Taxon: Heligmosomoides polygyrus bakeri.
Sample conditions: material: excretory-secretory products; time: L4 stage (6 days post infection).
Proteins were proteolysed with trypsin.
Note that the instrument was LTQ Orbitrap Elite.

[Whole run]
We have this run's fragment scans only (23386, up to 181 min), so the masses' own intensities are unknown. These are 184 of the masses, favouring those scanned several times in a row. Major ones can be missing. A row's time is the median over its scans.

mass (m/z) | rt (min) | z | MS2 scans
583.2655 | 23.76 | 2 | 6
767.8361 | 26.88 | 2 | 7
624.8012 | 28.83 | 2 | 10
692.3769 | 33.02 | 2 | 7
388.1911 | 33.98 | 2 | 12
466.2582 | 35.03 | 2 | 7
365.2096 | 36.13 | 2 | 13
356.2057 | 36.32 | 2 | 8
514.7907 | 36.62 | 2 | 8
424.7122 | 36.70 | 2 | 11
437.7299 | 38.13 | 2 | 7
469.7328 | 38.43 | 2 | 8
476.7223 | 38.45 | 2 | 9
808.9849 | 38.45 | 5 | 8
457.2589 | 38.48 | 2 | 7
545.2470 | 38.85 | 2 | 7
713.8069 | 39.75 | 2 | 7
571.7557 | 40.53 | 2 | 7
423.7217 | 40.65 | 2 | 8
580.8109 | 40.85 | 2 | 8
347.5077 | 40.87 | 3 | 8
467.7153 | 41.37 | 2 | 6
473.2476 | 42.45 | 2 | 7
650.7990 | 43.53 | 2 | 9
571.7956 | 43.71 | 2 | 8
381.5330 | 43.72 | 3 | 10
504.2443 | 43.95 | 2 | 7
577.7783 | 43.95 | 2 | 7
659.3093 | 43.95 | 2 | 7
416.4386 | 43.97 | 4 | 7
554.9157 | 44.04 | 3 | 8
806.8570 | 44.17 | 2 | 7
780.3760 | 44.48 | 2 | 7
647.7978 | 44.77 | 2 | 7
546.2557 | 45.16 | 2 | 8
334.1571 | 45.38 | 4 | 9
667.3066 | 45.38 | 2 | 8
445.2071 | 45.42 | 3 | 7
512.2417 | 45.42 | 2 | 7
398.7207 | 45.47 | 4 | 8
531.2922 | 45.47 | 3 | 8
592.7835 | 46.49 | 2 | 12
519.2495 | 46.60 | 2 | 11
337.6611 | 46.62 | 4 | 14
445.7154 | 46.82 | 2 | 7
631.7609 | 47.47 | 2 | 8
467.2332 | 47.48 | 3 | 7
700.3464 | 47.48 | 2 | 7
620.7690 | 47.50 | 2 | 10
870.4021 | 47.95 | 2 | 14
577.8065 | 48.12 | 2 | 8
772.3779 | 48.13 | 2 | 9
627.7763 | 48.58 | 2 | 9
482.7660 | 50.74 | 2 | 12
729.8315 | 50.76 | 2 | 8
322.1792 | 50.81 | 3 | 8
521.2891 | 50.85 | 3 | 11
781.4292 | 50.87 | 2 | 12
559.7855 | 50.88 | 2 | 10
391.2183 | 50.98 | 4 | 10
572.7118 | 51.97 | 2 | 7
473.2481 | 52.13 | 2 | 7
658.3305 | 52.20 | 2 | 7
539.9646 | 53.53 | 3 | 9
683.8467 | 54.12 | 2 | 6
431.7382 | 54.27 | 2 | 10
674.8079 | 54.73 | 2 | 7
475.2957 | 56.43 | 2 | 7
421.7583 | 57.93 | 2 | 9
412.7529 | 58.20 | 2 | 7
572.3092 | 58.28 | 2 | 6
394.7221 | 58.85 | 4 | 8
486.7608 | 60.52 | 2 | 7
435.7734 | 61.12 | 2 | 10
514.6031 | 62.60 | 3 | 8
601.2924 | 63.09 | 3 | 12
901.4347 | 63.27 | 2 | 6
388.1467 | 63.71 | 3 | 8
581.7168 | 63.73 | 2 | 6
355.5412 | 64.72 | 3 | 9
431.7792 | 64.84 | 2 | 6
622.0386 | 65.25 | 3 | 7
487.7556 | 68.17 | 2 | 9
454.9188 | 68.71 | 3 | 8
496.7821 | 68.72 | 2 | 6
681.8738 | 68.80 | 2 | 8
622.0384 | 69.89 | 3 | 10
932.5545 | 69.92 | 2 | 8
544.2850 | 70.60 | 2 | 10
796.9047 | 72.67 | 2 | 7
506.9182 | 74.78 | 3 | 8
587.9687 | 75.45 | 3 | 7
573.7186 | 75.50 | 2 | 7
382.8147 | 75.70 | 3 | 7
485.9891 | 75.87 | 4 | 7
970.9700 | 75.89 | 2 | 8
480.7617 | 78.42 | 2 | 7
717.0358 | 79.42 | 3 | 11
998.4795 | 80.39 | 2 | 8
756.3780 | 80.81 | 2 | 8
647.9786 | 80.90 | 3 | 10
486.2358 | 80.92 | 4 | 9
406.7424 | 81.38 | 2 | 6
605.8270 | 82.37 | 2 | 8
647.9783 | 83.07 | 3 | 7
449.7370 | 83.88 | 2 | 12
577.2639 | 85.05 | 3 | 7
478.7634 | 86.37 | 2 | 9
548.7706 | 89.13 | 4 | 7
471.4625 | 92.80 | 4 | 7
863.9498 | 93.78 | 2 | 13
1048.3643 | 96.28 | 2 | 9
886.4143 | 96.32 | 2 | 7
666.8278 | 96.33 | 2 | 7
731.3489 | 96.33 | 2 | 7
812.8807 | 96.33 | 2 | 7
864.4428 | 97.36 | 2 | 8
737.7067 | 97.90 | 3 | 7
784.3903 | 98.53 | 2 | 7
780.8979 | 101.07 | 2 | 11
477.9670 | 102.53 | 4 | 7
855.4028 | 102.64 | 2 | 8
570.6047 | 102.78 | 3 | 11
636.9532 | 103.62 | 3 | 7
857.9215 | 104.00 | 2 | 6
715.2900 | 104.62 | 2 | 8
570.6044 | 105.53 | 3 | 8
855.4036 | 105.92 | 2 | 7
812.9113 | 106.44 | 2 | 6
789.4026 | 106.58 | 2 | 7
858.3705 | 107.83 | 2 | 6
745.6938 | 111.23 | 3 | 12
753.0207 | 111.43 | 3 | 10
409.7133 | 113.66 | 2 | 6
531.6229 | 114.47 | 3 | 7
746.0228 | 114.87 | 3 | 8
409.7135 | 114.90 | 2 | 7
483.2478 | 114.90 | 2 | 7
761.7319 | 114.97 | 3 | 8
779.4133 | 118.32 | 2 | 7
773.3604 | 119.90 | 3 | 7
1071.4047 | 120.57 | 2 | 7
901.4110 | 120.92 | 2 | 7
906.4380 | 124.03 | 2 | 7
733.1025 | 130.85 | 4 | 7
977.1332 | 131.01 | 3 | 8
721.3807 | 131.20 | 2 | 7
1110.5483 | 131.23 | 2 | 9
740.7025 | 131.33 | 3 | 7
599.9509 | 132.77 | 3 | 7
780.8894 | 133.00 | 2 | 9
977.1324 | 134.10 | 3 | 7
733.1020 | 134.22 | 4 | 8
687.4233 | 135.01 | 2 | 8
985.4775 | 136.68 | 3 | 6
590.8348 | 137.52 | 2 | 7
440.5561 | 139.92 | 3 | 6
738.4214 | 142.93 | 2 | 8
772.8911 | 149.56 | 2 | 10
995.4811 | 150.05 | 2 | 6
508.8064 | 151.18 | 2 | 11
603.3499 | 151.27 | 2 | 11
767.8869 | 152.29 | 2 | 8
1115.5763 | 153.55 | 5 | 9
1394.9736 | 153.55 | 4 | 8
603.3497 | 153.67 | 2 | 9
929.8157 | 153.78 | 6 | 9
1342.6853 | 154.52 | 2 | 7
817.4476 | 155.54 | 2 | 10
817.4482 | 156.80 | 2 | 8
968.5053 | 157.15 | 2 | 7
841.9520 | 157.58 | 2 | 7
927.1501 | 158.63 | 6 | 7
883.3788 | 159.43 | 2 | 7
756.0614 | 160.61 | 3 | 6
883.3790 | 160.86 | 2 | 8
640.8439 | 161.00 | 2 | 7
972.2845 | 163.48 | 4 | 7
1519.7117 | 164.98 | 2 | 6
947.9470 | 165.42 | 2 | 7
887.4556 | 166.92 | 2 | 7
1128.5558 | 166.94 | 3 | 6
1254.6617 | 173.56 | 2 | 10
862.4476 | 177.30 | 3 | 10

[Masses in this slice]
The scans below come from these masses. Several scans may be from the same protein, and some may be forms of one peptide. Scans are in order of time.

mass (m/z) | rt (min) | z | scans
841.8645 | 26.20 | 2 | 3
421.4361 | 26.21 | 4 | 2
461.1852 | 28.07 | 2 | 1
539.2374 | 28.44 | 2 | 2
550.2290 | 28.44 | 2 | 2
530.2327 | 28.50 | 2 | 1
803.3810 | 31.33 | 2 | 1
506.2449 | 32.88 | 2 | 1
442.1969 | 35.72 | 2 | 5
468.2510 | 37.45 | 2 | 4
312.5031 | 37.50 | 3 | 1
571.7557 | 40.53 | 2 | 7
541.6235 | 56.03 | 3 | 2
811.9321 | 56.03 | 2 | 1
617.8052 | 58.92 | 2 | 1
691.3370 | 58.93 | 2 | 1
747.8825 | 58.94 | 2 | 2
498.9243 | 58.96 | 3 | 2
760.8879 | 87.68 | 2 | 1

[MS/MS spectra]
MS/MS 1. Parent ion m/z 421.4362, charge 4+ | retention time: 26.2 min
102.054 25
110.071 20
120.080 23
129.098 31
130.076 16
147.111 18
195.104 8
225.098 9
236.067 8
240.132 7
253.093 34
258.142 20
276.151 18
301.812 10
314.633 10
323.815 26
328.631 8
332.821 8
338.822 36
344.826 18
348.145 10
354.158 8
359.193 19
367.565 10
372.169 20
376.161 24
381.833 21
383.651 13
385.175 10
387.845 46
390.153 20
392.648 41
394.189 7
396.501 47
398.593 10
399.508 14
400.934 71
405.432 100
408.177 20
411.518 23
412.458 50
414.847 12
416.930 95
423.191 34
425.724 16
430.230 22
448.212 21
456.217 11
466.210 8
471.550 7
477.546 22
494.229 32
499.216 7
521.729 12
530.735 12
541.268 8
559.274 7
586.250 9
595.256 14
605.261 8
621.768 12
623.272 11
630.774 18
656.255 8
Putative peptide: DHHEHKFEEAM(ox)EK, probability 0.99
Fragment ions:
| m/z | ion |
|---|---|
| 102.054 | immonium E |
| 110.071 | immonium H |
| 120.080 | immonium F |
| 147.111 | y1 |
| 225.098 | a2 |
| 253.093 | b2 |
| 258.142 | y2-H2O |
| 328.631 | b5++ |
| 354.158 | b8+++ |
| 359.193 | y3-CH4SO |
| 390.153 | b3 |
| 416.930 | prec-H2O++++ |
| 423.191 | y3 |
| 430.230 | y4-CH4SO |
| 466.210 | b7++ |
| 477.546 | y11+++ |
| 494.229 | y4 |
| 521.729 | b8-H2O++ |
| 530.735 | b8++ |
| 559.274 | y5-CH4SO |
| 586.250 | b9-H2O++ |
| 595.256 | b9++ |
| 605.261 | y5-H2O |
| 621.768 | b10-H2O++ |
| 623.272 | y5 |
| 630.774 | b10++ |
| 656.255 | b5 |

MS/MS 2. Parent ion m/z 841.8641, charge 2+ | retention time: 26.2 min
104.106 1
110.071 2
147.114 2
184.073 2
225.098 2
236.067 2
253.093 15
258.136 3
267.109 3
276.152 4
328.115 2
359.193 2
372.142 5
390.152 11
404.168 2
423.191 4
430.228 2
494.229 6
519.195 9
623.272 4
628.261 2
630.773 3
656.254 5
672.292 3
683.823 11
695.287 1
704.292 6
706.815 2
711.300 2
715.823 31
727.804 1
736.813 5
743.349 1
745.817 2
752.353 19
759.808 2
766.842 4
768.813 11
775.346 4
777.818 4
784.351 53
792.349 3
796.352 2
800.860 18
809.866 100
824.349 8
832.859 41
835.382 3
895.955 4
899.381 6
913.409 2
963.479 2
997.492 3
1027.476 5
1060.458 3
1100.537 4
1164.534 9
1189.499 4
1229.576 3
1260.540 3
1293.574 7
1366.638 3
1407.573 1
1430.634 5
Same neutral mass as scan 1, in a different charge state and at about the same time. Shared peaks include that scan's b2, b3, b5, b10++, y1, y3, y4 and y5.
Putative peptide: DHHEHKFEEAM(ox)EK, probability 0.99
Fragment ions:
| m/z | ion |
|---|---|
| 110.071 | immonium H |
| 147.114 | y1 |
| 225.098 | a2 |
| 253.093 | b2 |
| 267.109 | HE internal |
| 276.152 | y2 |
| 359.193 | y3-CH4SO |
| 372.142 | b3-H2O |
| 390.152 | b3 |
| 404.168 | HHE internal |
| 423.191 | y3 |
| 430.228 | y4-CH4SO |
| 494.229 | y4 |
| 519.195 | b4 |
| 623.272 | y5 |
| 628.261 | a5 |
| 630.773 | b10++ |
| 656.254 | b5 |
| 683.823 | y11-CH4SO++ |
| 695.287 | b11-H2O++ |
| 704.292 | b11++ |
| 706.815 | y11-H2O++ |
| 715.823 | y11++ |
| 759.808 | b12-H2O++ |
| 768.813 | b12++ |
| 775.346 | y12-H2O++ |
| 784.351 | b6 |
| 809.866 | prec-CH4SO++ |
| 832.859 | prec-H2O++ |
| 835.382 | y7-CH4SO |
| 899.381 | y7 |
| 913.409 | b7-H2O |
| 963.479 | y8-CH4SO |
| 1027.476 | y8 |
| 1060.458 | b8 |
| 1100.537 | y9-CH4SO |
| 1164.534 | y9 |
| 1189.499 | b9 |
| 1229.576 | y10-CH4SO |
| 1260.540 | b10 |
| 1293.574 | y10 |
| 1366.638 | y11-CH4SO |
| 1407.573 | b11 |
| 1430.634 | y11 |

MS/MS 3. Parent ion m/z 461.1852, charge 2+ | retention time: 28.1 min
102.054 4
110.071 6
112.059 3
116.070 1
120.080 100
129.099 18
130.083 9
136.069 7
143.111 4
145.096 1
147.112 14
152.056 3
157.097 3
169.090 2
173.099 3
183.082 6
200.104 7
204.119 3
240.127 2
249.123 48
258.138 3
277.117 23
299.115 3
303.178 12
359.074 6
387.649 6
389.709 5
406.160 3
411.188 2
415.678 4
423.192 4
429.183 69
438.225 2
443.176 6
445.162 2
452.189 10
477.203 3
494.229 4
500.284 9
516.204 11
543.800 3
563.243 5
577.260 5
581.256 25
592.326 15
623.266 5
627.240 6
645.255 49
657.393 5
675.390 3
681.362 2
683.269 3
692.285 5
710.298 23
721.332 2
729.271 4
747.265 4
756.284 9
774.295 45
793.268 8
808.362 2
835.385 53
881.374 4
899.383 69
Putative peptide: FEEAM(ox)EK plus a sodium ion in place of a proton (+21.982 Da), site not determined, probability 0.90
Fragment ions:
| m/z | ion |
|---|---|
| 102.054 | immonium E |
| 120.080 | immonium F |
| 147.112 | y1 |
| 249.123 | a2 |
| 277.117 | b2 |
| 387.649 | y6++ |
| 406.160 | b3 |
| 429.183 | prec-CH4SO++ |
| 477.203 | b4 |
| 516.204 | y4 |
| 581.256 | y5-CH4SO |
| 627.240 | y5-H2O |
| 645.255 | y5 |
| 710.298 | y6-CH4SO |
| 756.284 | y6-H2O |
| 774.295 | y6 |

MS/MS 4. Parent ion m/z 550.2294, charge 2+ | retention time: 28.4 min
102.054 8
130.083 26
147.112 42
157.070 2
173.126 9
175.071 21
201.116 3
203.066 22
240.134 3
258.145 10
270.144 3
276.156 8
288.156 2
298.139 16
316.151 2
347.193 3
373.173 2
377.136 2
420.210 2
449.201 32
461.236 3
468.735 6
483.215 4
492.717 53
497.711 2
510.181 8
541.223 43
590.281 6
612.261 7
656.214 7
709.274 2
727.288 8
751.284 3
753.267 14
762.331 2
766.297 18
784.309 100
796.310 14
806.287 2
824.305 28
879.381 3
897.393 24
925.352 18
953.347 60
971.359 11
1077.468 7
Putative peptide: DSIGDENAEK plus a sodium ion in place of a proton (+21.982 Da), site not determined, probability 0.90
Fragment ions:
| m/z | ion |
|---|---|
| 102.054 | immonium E |
| 147.112 | y1 |
| 175.071 | a2 |
| 203.066 | b2 |
| 258.145 | y2-H2O |
| 276.156 | y2 |
| 288.156 | a3 |
| 298.139 | b3-H2O |
| 316.151 | b3 |
| 347.193 | y3 |
| 373.173 | b4 |
| 449.201 | y8++ |
| 461.236 | y4 |
| 492.717 | y9++ |
| 510.181 | b5 |
| 541.223 | prec-H2O++ |
| 590.281 | y5 |
| 709.274 | y6-H2O |
| 727.288 | y6 |
| 753.267 | b7 |
| 766.297 | y7-H2O |
| 784.309 | y7 |
| 796.310 | a8 |
| 806.287 | b8-H2O |
| 824.305 | b8 |
| 879.381 | y8-H2O |
| 897.393 | y8 |
| 925.352 | a9 |
| 953.347 | b9 |

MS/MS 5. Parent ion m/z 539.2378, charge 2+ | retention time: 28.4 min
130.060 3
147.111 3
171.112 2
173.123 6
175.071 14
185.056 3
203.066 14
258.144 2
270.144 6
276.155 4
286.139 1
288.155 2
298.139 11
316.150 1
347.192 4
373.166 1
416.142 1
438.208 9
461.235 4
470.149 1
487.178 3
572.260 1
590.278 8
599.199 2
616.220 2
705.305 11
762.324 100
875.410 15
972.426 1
Compared with scan 4, this peptide measures about 21.98 Da lighter. The peaks in common include that scan's b2, b3, y1, y2, y3, y4 and y5. Shifted by that mass, divided by the ion's charge: scan 4's y6 to 705.305, y7 to 762.324, y8 to 875.410, y8++ to 438.208.
Putative peptide: DSIGDENAEK, probability 0.99
Fragment ions:
| m/z | ion |
|---|---|
| 147.111 | y1 |
| 171.112 | IG internal |
| 175.071 | a2 |
| 185.056 | b2-H2O |
| 203.066 | b2 |
| 258.144 | y2-H2O |
| 276.155 | y2 |
| 286.139 | IGD internal |
| 288.155 | a3 |
| 298.139 | b3-H2O |
| 316.150 | b3 |
| 347.192 | y3 |
| 416.142 | GDEN internal |
| 438.208 | y8++ |
| 461.235 | y4 |
| 590.278 | y5 |
| 705.305 | y6 |
| 762.324 | y7 |
| 875.410 | y8 |

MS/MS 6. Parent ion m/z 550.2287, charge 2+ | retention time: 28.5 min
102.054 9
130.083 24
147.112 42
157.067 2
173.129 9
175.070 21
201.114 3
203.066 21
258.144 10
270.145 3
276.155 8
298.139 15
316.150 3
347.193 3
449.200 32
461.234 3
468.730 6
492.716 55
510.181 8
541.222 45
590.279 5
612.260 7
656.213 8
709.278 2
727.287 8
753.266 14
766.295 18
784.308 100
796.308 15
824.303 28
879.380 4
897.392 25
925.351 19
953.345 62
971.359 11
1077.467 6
Same precursor as scan 4 and at about the same time. Shared peaks include scan 4's y3, y4, y5, y6, y7, y8, y8++ and y9++.
Putative peptide: DSIGDENAEK plus a sodium ion in place of a proton (+21.982 Da), site not determined, probability 0.90
Fragment ions:
| m/z | ion |
|---|---|
| 102.054 | immonium E |
| 147.112 | y1 |
| 175.070 | a2 |
| 203.066 | b2 |
| 258.144 | y2-H2O |
| 276.155 | y2 |
| 298.139 | b3-H2O |
| 316.150 | b3 |
| 347.193 | y3 |
| 449.200 | y8++ |
| 461.234 | y4 |
| 492.716 | y9++ |
| 510.181 | b5 |
| 541.222 | prec-H2O++ |
| 590.279 | y5 |
| 709.278 | y6-H2O |
| 727.287 | y6 |
| 753.266 | b7 |
| 766.295 | y7-H2O |
| 784.308 | y7 |
| 796.308 | a8 |
| 824.303 | b8 |
| 879.380 | y8-H2O |
| 897.392 | y8 |
| 925.351 | a9 |
| 953.345 | b9 |

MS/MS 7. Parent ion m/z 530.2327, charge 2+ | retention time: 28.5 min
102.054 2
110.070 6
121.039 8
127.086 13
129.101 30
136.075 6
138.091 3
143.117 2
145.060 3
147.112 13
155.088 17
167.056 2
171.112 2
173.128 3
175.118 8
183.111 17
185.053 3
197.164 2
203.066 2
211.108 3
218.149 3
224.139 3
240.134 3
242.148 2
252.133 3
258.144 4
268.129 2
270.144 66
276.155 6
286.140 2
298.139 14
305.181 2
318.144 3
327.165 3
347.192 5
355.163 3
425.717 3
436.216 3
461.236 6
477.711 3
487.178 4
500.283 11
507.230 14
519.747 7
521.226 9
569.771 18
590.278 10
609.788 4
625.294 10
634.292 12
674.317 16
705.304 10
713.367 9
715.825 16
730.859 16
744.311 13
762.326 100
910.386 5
Putative peptide: D(-h2o)SIGDENAEK, probability 0.40; DS(-h2o)IGDENAEK, probability 0.30
These differ only in where the modification sits.
Fragment ions for the leading candidate:
| m/z | ion |
|---|---|
| 102.054 | immonium E |
| 129.101 | y1-H2O |
| 143.117 | IG-CO internal |
| 147.112 | y1 |
| 171.112 | IG internal |
| 185.053 | b2 |
| 258.144 | y2-H2O |
| 270.144 | a3 |
| 276.155 | y2 |
| 286.140 | IGD internal |
| 298.139 | b3 |
| 327.165 | a4 |
| 347.192 | y3 |
| 355.163 | b4 |
| 461.236 | y4 |
| 521.226 | prec-H2O++ |
| 590.278 | y5 |
| 705.304 | y6 |
| 744.311 | y7-H2O |
| 762.326 | y7 |

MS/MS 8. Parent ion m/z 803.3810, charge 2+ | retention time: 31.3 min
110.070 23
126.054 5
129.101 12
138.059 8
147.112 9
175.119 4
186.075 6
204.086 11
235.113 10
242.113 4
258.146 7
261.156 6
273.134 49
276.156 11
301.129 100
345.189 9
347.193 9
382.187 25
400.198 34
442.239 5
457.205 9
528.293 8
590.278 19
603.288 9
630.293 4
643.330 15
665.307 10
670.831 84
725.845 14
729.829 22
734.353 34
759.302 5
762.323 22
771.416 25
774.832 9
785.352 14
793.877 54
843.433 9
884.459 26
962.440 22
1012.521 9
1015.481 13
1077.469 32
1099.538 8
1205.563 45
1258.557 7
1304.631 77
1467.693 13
Putative peptide: HYVKDSIGDENAEK as its M+1 isotope, probability 0.99
Fragment ions:
| m/z | ion |
|---|---|
| 110.070 | immonium H |
| 129.101 | y1-H2O |
| 147.112 | y1 |
| 258.146 | y2-H2O |
| 273.134 | a2 |
| 276.156 | y2 |
| 301.129 | b2 |
| 347.193 | y3 |
| 382.187 | b3-H2O |
| 400.198 | b3 |
| 528.293 | b4 |
| 590.278 | y5 |
| 603.288 | y11++ |
| 665.307 | b12++ |
| 725.845 | y13-NH3++ |
| 729.829 | b13++ |
| 734.353 | y13++ |
| 762.323 | y7 |
| 793.877 | prec-H2O++ |
| 843.433 | b7 |
| 962.440 | y9 |
| 1015.481 | b9 |
| 1077.469 | y10 |
| 1205.563 | y11 |
| 1304.631 | y12 |
| 1467.693 | y13 |

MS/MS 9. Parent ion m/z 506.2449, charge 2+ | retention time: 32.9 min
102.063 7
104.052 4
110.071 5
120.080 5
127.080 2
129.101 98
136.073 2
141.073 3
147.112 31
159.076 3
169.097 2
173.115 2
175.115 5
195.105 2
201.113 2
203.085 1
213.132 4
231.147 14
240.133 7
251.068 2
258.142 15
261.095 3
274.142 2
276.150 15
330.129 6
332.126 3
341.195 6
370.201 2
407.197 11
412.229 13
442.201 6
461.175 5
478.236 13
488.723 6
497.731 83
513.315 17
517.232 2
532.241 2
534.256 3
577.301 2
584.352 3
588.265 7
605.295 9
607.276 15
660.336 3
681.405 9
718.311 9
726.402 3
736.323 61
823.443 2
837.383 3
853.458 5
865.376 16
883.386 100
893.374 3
Putative peptide: KFEEAMEK, probability 0.99
Fragment ions:
| m/z | ion |
|---|---|
| 104.052 | immonium M |
| 120.080 | immonium F |
| 129.101 | y1-H2O |
| 147.112 | y1 |
| 203.085 | AM internal |
| 258.142 | y2-H2O |
| 330.129 | EEA internal |
| 332.126 | EAM internal |
| 407.197 | y3 |
| 442.201 | y7++ |
| 478.236 | y4 |
| 497.731 | prec-NH3++ |
| 517.232 | b4-NH3 |
| 534.256 | b4 |
| 577.301 | a5 |
| 588.265 | b5-NH3 |
| 605.295 | b5 |
| 607.276 | y5 |
| 736.323 | b6 |
| 837.383 | a7 |
| 865.376 | b7 |
| 883.386 | y7 |

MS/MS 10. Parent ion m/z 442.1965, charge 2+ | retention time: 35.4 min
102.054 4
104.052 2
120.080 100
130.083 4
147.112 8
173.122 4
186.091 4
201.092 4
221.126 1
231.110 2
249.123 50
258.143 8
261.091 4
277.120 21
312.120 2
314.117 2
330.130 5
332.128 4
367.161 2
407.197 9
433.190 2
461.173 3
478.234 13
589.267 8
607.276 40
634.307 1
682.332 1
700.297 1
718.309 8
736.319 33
Relative to scan 9, this peptide measures about 128.10 Da lighter. The peaks in common include scan 9's y1, y3, y4 and y5.
Putative peptide: FEEAMEK, probability 0.99
Fragment ions:
| m/z | ion |
|---|---|
| 102.054 | immonium E |
| 104.052 | immonium M |
| 120.080 | immonium F |
| 147.112 | y1 |
| 231.110 | y4-NH3++ |
| 249.123 | a2 |
| 258.143 | y2-H2O |
| 261.091 | ME internal |
| 277.120 | b2 |
| 312.120 | EEA-H2O internal |
| 314.117 | EAM-H2O internal |
| 330.130 | EEA internal |
| 332.128 | EAM internal |
| 407.197 | y3 |
| 433.190 | prec-H2O++ |
| 461.173 | EEAM internal |
| 478.234 | y4 |
| 589.267 | y5-H2O |
| 607.276 | y5 |
| 718.309 | y6-H2O |
| 736.319 | y6 |

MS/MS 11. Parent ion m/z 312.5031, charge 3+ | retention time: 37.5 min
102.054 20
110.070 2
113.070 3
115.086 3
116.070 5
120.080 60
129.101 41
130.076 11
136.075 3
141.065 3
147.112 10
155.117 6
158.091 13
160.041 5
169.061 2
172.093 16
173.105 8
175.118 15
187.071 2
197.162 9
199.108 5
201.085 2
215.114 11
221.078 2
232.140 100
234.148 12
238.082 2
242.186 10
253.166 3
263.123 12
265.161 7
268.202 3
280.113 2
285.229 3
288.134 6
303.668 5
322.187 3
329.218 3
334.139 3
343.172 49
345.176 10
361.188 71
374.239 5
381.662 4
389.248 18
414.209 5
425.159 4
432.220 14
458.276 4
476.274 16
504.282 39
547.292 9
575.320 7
Putative peptide: KIFDAEGR, probability 0.99
Fragment ions:
| m/z | ion |
|---|---|
| 102.054 | immonium E |
| 120.080 | immonium F |
| 158.091 | y1-NH3 |
| 175.118 | y1 |
| 187.071 | DA internal |
| 201.085 | AE internal |
| 215.114 | y2-NH3 |
| 232.140 | y2 |
| 242.186 | b2 |
| 334.139 | FDA internal |
| 343.172 | y3-H2O |
| 361.188 | y3 |
| 414.209 | y4-H2O |
| 432.220 | y4 |
| 504.282 | b4 |
| 575.320 | b5 |

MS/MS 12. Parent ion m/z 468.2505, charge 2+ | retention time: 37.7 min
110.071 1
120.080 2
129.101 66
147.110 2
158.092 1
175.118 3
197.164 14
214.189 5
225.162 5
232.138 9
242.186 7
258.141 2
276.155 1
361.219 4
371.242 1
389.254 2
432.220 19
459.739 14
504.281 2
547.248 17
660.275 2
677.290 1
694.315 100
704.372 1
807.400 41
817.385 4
The same neutral mass as scan 11, in a different charge state and at about the same time. The peaks in common include scan 11's b2, b4, y1, y2 and y4.
Putative peptide: KIFDAEGR, probability 0.99
Fragment ions:
| m/z | ion |
|---|---|
| 120.080 | immonium F |
| 158.092 | y1-NH3 |
| 175.118 | y1 |
| 214.189 | a2 |
| 225.162 | b2-NH3 |
| 232.138 | y2 |
| 242.186 | b2 |
| 371.242 | b3-H2O |
| 389.254 | b3 |
| 432.220 | y4 |
| 459.739 | prec-NH3++ |
| 504.281 | b4 |
| 547.248 | y5 |
| 677.290 | y6-NH3 |
| 694.315 | y6 |
| 807.400 | y7 |

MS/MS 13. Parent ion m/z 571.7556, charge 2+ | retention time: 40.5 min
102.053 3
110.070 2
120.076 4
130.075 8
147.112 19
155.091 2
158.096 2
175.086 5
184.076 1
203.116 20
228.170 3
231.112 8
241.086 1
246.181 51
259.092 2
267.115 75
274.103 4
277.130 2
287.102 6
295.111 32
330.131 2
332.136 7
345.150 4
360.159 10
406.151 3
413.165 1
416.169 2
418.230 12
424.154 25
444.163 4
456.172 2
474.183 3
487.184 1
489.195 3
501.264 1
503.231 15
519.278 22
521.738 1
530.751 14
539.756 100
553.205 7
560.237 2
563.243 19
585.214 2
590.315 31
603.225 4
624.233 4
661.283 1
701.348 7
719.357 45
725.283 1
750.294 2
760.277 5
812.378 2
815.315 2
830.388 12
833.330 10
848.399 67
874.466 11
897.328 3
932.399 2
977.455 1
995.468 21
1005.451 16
Putative peptide: M(ox)FEEATGDVK, probability 0.99
Fragment ions:
| m/z | ion |
|---|---|
| 147.112 | y1 |
| 228.170 | y2-H2O |
| 231.112 | b2-CH4SO |
| 246.181 | y2 |
| 259.092 | EE internal |
| 267.115 | a2 |
| 274.103 | TGD internal |
| 295.111 | b2 |
| 330.131 | EEA internal |
| 418.230 | y4 |
| 424.154 | b3 |
| 489.195 | b4-CH4SO |
| 501.264 | y5-H2O |
| 519.278 | y5 |
| 539.756 | prec-CH4SO++ |
| 560.237 | b5-CH4SO |
| 563.243 | prec-NH3++ |
| 590.315 | y6 |
| 624.233 | b5 |
| 661.283 | b6-CH4SO |
| 701.348 | y7-H2O |
| 719.357 | y7 |
| 725.283 | b6 |
| 830.388 | y8-H2O |
| 833.330 | b8-CH4SO |
| 848.399 | y8 |
| 897.328 | b8 |
| 932.399 | b9-CH4SO |
| 977.455 | y9-H2O |
| 995.468 | y9 |

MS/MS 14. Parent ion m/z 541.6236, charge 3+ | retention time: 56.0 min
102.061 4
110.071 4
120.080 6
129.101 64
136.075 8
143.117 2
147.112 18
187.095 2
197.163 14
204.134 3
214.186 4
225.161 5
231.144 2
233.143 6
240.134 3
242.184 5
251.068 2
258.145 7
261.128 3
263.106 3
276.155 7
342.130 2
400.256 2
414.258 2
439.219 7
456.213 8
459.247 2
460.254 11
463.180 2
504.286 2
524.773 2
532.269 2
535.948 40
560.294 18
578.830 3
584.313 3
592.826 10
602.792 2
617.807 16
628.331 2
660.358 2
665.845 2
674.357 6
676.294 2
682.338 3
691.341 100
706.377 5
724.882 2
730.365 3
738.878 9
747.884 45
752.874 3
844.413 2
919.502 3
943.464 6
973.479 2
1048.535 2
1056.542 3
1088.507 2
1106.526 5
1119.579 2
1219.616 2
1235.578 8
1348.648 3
Against scan 11, the neutral mass is about 687.36 Da heavier. Recurring here: that scan's b2 and b4. Shifted by that mass: that scan's y2 to 919.502 (y8 here), y3 to 1048.535 (y9 here), y4 to 1119.579 (y10 here).
Putative peptide: KIFDAEGRPAVYEK, probability 0.99
Fragment ions:
| m/z | ion |
|---|---|
| 120.080 | immonium F |
| 129.101 | y1-H2O |
| 136.075 | immonium Y |
| 147.112 | y1 |
| 225.161 | b2-NH3 |
| 242.184 | b2 |
| 258.145 | y2-H2O |
| 276.155 | y2 |
| 439.219 | y3 |
| 459.247 | b8++ |
| 460.254 | y8++ |
| 463.180 | FDAE internal |
| 504.286 | b4 |
| 524.773 | y9++ |
| 535.948 | prec-NH3+++ |
| 560.294 | y10++ |
| 584.313 | b11-NH3++ |
| 592.826 | b11++ |
| 617.807 | y11++ |
| 665.845 | b12-NH3++ |
| 674.357 | b12++ |
| 682.338 | y12-H2O++ |
| 691.341 | y12++ |
| 706.377 | y6 |
| 730.365 | b13-NH3++ |
| 738.878 | b13++ |
| 747.884 | y13++ |
| 919.502 | y8 |
| 1048.535 | y9 |
| 1119.579 | y10 |

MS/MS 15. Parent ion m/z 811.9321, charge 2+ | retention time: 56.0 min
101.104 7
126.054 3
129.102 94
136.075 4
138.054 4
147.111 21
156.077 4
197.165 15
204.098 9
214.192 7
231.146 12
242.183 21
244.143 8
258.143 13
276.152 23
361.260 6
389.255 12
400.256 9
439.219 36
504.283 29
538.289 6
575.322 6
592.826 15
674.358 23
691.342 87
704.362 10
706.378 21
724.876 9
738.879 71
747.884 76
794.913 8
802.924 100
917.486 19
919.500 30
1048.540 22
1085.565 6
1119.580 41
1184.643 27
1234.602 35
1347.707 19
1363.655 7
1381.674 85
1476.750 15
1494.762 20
Same neutral mass as scan 14, in a different charge state and at about the same time. Shared peaks include scan 14's y2, y3, y6, y8, y9, y10, y12++ and y13++.
Putative peptide: KIFDAEGRPAVYEK, probability 0.99
Fragment ions:
| m/z | ion |
|---|---|
| 129.102 | y1-H2O |
| 136.075 | immonium Y |
| 147.111 | y1 |
| 214.192 | a2 |
| 258.143 | y2-H2O |
| 276.152 | y2 |
| 361.260 | a3 |
| 389.255 | b3 |
| 439.219 | y3 |
| 504.283 | b4 |
| 538.289 | y4 |
| 575.322 | b5 |
| 592.826 | b11++ |
| 674.358 | b12++ |
| 691.342 | y12++ |
| 704.362 | b6 |
| 706.378 | y6 |
| 738.879 | b13++ |
| 747.884 | y13++ |
| 802.924 | prec-H2O++ |
| 917.486 | b8 |
| 919.500 | y8 |
| 1048.540 | y9 |
| 1085.565 | b10 |
| 1119.580 | y10 |
| 1184.643 | b11 |
| 1234.602 | y11 |
| 1347.707 | b12 |
| 1363.655 | y12-H2O |
| 1381.674 | y12 |
| 1476.750 | b13 |
| 1494.762 | y13 |

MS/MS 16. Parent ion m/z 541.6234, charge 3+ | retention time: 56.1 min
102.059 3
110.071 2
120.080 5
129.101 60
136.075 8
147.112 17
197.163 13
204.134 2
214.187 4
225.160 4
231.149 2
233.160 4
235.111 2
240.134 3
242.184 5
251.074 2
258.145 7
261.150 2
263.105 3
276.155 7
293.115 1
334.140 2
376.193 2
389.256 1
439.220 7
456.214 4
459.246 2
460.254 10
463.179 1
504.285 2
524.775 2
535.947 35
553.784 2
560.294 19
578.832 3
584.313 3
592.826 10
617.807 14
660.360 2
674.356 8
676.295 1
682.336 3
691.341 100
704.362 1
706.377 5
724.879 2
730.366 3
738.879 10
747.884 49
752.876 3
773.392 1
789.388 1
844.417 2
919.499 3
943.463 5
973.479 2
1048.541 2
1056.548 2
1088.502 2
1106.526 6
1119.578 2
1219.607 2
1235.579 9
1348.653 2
The same precursor as scan 14 and at about the same time. The peaks in common include that scan's y8++, y9, y9++, y10, y10++, y11++, y12++ and y13++.
Putative peptide: KIFDAEGRPAVYEK, probability 0.99
Fragment ions:
| m/z | ion |
|---|---|
| 120.080 | immonium F |
| 129.101 | y1-H2O |
| 136.075 | immonium Y |
| 147.112 | y1 |
| 225.160 | b2-NH3 |
| 242.184 | b2 |
| 258.145 | y2-H2O |
| 263.105 | FD internal |
| 276.155 | y2 |
| 293.115 | YE internal |
| 334.140 | FDA internal |
| 389.256 | b3 |
| 439.220 | y3 |
| 459.246 | b8++ |
| 460.254 | y8++ |
| 463.179 | FDAE internal |
| 504.285 | b4 |
| 524.775 | y9++ |
| 535.947 | prec-NH3+++ |
| 560.294 | y10++ |
| 584.313 | b11-NH3++ |
| 592.826 | b11++ |
| 617.807 | y11++ |
| 674.356 | b12++ |
| 682.336 | y12-H2O++ |
| 691.341 | y12++ |
| 704.362 | b6 |
| 706.377 | y6 |
| 730.366 | b13-NH3++ |
| 738.879 | b13++ |
| 747.884 | y13++ |
| 919.499 | y8 |
| 1048.541 | y9 |
| 1119.578 | y10 |

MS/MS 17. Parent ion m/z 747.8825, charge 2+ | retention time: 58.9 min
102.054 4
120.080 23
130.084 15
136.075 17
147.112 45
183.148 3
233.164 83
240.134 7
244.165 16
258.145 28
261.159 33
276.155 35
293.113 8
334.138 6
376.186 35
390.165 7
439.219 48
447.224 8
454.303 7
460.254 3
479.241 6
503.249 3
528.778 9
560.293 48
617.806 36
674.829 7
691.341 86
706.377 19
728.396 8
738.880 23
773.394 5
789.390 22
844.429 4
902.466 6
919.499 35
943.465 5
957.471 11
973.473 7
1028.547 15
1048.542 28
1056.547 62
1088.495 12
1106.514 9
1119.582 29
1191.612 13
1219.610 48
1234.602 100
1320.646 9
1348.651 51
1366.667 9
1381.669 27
Relative to scan 16, the neutral mass is about 128.10 Da lighter. The peaks in common include scan 16's y6, y8, y8++, y9, y10, y10++, y11++ and y12++. Moved by the same mass, divided by the ion's charge: scan 16's b3 to 261.159 (b2 here), b4 to 376.186 (b3 here), b11++ to 528.778 (b10++ here), b13++ to 674.829 (b12++ here).
Putative peptide: IFDAEGRPAVYEK, probability 0.99
Fragment ions:
| m/z | ion |
|---|---|
| 102.054 | immonium E |
| 120.080 | immonium F |
| 136.075 | immonium Y |
| 147.112 | y1 |
| 233.164 | a2 |
| 258.145 | y2-H2O |
| 261.159 | b2 |
| 276.155 | y2 |
| 293.113 | YE internal |
| 334.138 | FDA internal |
| 376.186 | b3 |
| 439.219 | y3 |
| 447.224 | b4 |
| 460.254 | y8++ |
| 479.241 | b9++ |
| 528.778 | b10++ |
| 560.293 | y10++ |
| 617.806 | y11++ |
| 674.829 | b12++ |
| 691.341 | y12++ |
| 706.377 | y6 |
| 738.880 | prec-H2O++ |
| 789.390 | b7 |
| 902.466 | y8-NH3 |
| 919.499 | y8 |
| 957.471 | b9 |
| 1028.547 | a10 |
| 1048.542 | y9 |
| 1056.547 | b10 |
| 1119.582 | y10 |
| 1191.612 | a11 |
| 1219.610 | b11 |
| 1234.602 | y11 |
| 1348.651 | b12 |
| 1381.669 | y12 |

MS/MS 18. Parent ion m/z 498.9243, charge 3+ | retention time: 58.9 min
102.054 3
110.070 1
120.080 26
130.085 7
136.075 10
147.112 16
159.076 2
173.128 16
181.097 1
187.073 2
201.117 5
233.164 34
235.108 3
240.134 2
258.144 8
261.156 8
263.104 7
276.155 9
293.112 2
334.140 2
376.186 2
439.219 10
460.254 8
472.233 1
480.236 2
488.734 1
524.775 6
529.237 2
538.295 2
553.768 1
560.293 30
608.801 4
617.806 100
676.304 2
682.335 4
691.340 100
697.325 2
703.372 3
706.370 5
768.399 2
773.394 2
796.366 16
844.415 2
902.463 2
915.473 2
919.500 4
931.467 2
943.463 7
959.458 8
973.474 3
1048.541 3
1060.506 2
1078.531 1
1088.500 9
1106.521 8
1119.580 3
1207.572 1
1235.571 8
The same neutral mass as scan 17, in a different charge state and at about the same time. Shared peaks include scan 17's y6, y8, y8++, y9, y10, y10++, y11++ and y12++.
Putative peptide: IFDAEGRPAVYEK, probability 0.99
Fragment ions:
| m/z | ion |
|---|---|
| 102.054 | immonium E |
| 120.080 | immonium F |
| 130.085 | y1-NH3 |
| 136.075 | immonium Y |
| 147.112 | y1 |
| 159.076 | DA-CO internal |
| 187.073 | DA internal |
| 233.164 | a2 |
| 235.108 | FD-CO internal |
| 258.144 | y2-H2O |
| 261.156 | b2 |
| 263.104 | FD internal |
| 276.155 | y2 |
| 293.112 | YE internal |
| 334.140 | FDA internal |
| 376.186 | b3 |
| 439.219 | y3 |
| 460.254 | y8++ |
| 524.775 | y9++ |
| 560.293 | y10++ |
| 608.801 | y11-H2O++ |
| 617.806 | y11++ |
| 682.335 | y12-H2O++ |
| 691.340 | y12++ |
| 706.370 | y6 |
| 919.500 | y8 |
| 1048.541 | y9 |
| 1119.580 | y10 |

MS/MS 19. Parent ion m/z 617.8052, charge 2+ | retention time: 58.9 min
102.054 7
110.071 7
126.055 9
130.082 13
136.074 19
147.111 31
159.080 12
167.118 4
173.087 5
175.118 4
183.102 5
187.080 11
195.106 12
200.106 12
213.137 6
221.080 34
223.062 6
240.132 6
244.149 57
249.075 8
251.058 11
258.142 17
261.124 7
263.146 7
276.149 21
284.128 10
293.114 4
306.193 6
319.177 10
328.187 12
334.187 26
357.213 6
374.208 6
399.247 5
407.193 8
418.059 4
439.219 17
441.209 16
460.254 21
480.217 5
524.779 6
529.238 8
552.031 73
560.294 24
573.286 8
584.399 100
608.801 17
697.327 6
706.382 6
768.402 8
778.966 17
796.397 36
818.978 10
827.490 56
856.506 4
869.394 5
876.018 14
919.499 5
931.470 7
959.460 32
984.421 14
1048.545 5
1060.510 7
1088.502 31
Against scan 17, this peptide measures about 260.15 Da lighter. Shared peaks include scan 17's y1, y3, y6, y8, y8++, y9 and y10++. Moved by the same mass: scan 17's b7 to 529.238 (b5 here), b9 to 697.327 (b7 here), b10 to 796.397 (b8 here), b11 to 959.460 (b9 here), b12 to 1088.502 (b10 here).
Putative peptide: DAEGRPAVYEK, probability 0.99
Fragment ions:
| m/z | ion |
|---|---|
| 102.054 | immonium E |
| 136.074 | immonium Y |
| 147.111 | y1 |
| 258.142 | y2-H2O |
| 439.219 | y3 |
| 460.254 | y8++ |
| 524.779 | y9++ |
| 529.238 | b5 |
| 560.294 | y10++ |
| 608.801 | prec-H2O++ |
| 697.327 | b7 |
| 706.382 | y6 |
| 768.402 | a8 |
| 796.397 | b8 |
| 919.499 | y8 |
| 931.470 | a9 |
| 959.460 | b9 |
| 1048.545 | y9 |
| 1060.510 | a10 |
| 1088.502 | b10 |

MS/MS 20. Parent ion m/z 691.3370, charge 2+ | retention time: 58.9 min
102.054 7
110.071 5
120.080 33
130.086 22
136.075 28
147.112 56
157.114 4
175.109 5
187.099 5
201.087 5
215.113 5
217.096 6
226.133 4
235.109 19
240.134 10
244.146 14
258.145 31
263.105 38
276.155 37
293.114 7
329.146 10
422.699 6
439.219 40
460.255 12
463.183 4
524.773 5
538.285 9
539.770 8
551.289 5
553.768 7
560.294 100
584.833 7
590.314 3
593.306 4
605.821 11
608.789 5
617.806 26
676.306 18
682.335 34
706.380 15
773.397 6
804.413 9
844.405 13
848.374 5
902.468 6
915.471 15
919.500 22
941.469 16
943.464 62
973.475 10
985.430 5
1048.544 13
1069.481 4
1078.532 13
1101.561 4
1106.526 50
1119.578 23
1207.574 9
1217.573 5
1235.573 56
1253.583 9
Against scan 17, this peptide measures about 113.09 Da lighter. Recurring here: scan 17's y3, y6, y8, y8++, y9, y10, y10++ and y11++. Moved by the same mass, divided by the ion's charge: scan 17's b7 to 676.306 (b6 here), b9++ to 422.699 (b8++ here), b10 to 943.464 (b9 here), b11 to 1106.526 (b10 here), b12 to 1235.573 (b11 here).
Putative peptide: FDAEGRPAVYEK, probability 0.90
Fragment ions:
| m/z | ion |
|---|---|
| 102.054 | immonium E |
| 120.080 | immonium F |
| 130.086 | y1-NH3 |
| 136.075 | immonium Y |
| 147.112 | y1 |
| 201.087 | AE internal |
| 235.109 | a2 |
| 258.145 | y2-H2O |
| 263.105 | b2 |
| 276.155 | y2 |
| 293.114 | YE internal |
| 422.699 | b8++ |
| 439.219 | y3 |
| 460.255 | y8++ |
| 463.183 | b4 |
| 524.773 | y9++ |
| 538.285 | y4 |
| 551.289 | y10-H2O++ |
| 553.768 | b10++ |
| 560.294 | y10++ |
| 617.806 | y11++ |
| 676.306 | b6 |
| 682.335 | prec-H2O++ |
| 706.380 | y6 |
| 902.468 | y8-NH3 |
| 915.471 | a9 |
| 919.500 | y8 |
| 943.464 | b9 |
| 1048.544 | y9 |
| 1078.532 | a10 |
| 1101.561 | y10-H2O |
| 1106.526 | b10 |
| 1119.578 | y10 |
| 1207.574 | a11 |
| 1235.573 | b11 |

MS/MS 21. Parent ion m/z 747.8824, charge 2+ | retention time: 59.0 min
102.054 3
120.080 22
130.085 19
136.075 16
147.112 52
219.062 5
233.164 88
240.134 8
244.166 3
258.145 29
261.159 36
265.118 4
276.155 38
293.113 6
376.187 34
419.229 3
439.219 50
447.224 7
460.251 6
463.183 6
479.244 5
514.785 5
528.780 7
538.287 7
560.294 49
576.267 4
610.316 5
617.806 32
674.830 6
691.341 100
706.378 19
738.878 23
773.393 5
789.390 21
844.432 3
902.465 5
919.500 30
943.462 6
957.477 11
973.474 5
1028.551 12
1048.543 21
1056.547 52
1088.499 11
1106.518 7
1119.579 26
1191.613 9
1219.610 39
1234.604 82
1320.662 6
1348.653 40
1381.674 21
The same precursor as scan 17 and at about the same time. Recurring here: that scan's y8++, y9, y10, y10++, y11, y11++, y12 and y12++.
Putative peptide: IFDAEGRPAVYEK, probability 0.99
Fragment ions:
| m/z | ion |
|---|---|
| 102.054 | immonium E |
| 120.080 | immonium F |
| 130.085 | y1-NH3 |
| 136.075 | immonium Y |
| 147.112 | y1 |
| 233.164 | a2 |
| 258.145 | y2-H2O |
| 261.159 | b2 |
| 265.118 | YE-CO internal |
| 276.155 | y2 |
| 293.113 | YE internal |
| 376.187 | b3 |
| 419.229 | a4 |
| 439.219 | y3 |
| 447.224 | b4 |
| 460.251 | y8++ |
| 463.183 | FDAE internal |
| 479.244 | b9++ |
| 528.780 | b10++ |
| 538.287 | y4 |
| 560.294 | y10++ |
| 576.267 | b5 |
| 617.806 | y11++ |
| 674.830 | b12++ |
| 691.341 | y12++ |
| 706.378 | y6 |
| 738.878 | prec-H2O++ |
| 789.390 | b7 |
| 902.465 | y8-NH3 |
| 919.500 | y8 |
| 957.477 | b9 |
| 1028.551 | a10 |
| 1048.543 | y9 |
| 1056.547 | b10 |
| 1119.579 | y10 |
| 1191.613 | a11 |
| 1219.610 | b11 |
| 1234.604 | y11 |
| 1320.662 | a12 |
| 1348.653 | b12 |
| 1381.674 | y12 |

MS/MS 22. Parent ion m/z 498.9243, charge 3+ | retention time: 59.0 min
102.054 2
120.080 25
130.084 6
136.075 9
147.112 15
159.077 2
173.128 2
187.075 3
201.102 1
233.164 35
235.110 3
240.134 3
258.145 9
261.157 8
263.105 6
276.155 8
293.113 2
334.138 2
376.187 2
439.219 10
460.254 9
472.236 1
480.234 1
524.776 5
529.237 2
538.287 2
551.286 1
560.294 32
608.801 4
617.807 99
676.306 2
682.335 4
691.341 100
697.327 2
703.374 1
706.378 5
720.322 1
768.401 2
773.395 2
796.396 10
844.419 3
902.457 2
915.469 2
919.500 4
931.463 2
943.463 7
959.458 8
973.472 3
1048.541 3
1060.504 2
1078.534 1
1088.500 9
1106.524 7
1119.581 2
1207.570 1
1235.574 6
Same precursor as scan 18 and at about the same time. Recurring here: scan 18's y8, y8++, y9, y9++, y10, y10++, y11++ and y12++.
Putative peptide: IFDAEGRPAVYEK, probability 0.99
Fragment ions:
| m/z | ion |
|---|---|
| 102.054 | immonium E |
| 120.080 | immonium F |
| 130.084 | y1-NH3 |
| 136.075 | immonium Y |
| 147.112 | y1 |
| 233.164 | a2 |
| 235.110 | FD-CO internal |
| 258.145 | y2-H2O |
| 261.157 | b2 |
| 263.105 | FD internal |
| 276.155 | y2 |
| 293.113 | YE internal |
| 334.138 | FDA internal |
| 376.187 | b3 |
| 439.219 | y3 |
| 460.254 | y8++ |
| 524.776 | y9++ |
| 538.287 | y4 |
| 551.286 | y10-H2O++ |
| 560.294 | y10++ |
| 608.801 | y11-H2O++ |
| 617.807 | y11++ |
| 682.335 | y12-H2O++ |
| 691.341 | y12++ |
| 706.378 | y6 |
| 919.500 | y8 |
| 1048.541 | y9 |
| 1119.581 | y10 |

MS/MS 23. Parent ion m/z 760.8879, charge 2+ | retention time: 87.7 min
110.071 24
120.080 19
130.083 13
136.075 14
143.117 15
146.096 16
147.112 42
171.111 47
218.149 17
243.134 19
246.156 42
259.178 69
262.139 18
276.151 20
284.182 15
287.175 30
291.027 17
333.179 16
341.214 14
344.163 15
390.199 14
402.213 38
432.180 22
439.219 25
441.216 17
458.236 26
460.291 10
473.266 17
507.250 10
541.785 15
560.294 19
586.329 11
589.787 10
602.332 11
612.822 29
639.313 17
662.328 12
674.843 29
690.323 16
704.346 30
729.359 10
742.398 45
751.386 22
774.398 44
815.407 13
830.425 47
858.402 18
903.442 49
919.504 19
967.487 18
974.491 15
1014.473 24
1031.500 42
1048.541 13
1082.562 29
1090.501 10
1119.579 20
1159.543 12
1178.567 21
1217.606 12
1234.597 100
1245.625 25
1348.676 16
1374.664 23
Putative peptide: unidentified

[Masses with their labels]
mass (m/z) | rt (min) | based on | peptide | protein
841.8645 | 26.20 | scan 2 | DHHEHKFEEAM(ox)EK | F-BAR domain-containing protein (A0A3P7ZEG5)
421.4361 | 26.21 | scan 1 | DHHEHKFEEAM(ox)EK | F-BAR domain-containing protein (A0A3P7ZEG5)
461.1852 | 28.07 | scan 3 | FEEAM(ox)EK, carrying a sodium ion in place of a proton (+21.982 Da) at an undetermined site | F-BAR domain-containing protein (A0A3P7ZEG5)
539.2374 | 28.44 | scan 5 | DSIGDENAEK | F-BAR domain-containing protein (A0A3P7ZEG5)
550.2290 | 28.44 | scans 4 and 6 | DSIGDENAEK and a sodium ion in place of a proton (+21.982 Da), position not fixed by the fragments | F-BAR domain-containing protein (A0A3P7ZEG5)
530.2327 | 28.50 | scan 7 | D(-h2o)SIGDENAEK (only a guess) | F-BAR domain-containing protein (A0A3P7ZEG5), if the peptide is right
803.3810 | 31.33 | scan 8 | HYVKDSIGDENAEK as its M+1 isotope | F-BAR domain-containing protein (A0A3P7ZEG5)
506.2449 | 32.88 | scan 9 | KFEEAMEK | F-BAR domain-containing protein (A0A3P7ZEG5)
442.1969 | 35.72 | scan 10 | FEEAMEK | F-BAR domain-containing protein (A0A3P7ZEG5)
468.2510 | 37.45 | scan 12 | KIFDAEGR | F-BAR domain-containing protein (A0A3P7ZEG5)
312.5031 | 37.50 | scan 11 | KIFDAEGR | F-BAR domain-containing protein (A0A3P7ZEG5)
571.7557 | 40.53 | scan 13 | M(ox)FEEATGDVK | F-BAR domain-containing protein (A0A3P7ZEG5)
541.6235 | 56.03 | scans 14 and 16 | KIFDAEGRPAVYEK | F-BAR domain-containing protein (A0A3P7ZEG5)
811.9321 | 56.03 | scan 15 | KIFDAEGRPAVYEK | F-BAR domain-containing protein (A0A3P7ZEG5)
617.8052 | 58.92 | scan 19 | DAEGRPAVYEK | F-BAR domain-containing protein (A0A3P7ZEG5)
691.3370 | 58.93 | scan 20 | FDAEGRPAVYEK | F-BAR domain-containing protein (A0A3P7ZEG5)
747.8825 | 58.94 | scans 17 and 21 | IFDAEGRPAVYEK | F-BAR domain-containing protein (A0A3P7ZEG5)
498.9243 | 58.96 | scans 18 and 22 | IFDAEGRPAVYEK | F-BAR domain-containing protein (A0A3P7ZEG5)
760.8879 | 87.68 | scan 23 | no label | -

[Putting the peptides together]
- Scans 1, 2, 3, 4, 5, 6, 8, 9, 10, 11, 12, 13, 14, 15, 16, 17, 18, 19, 20, 21 and 22: 11 peptides of F-BAR domain-containing protein (HPBE_LOCUS9834, A0A3P7ZEG5). These scans cover residues 810-822, 837-850, 854-863 and 876-889 of its 1629 residues. Scan 7 may belong here too.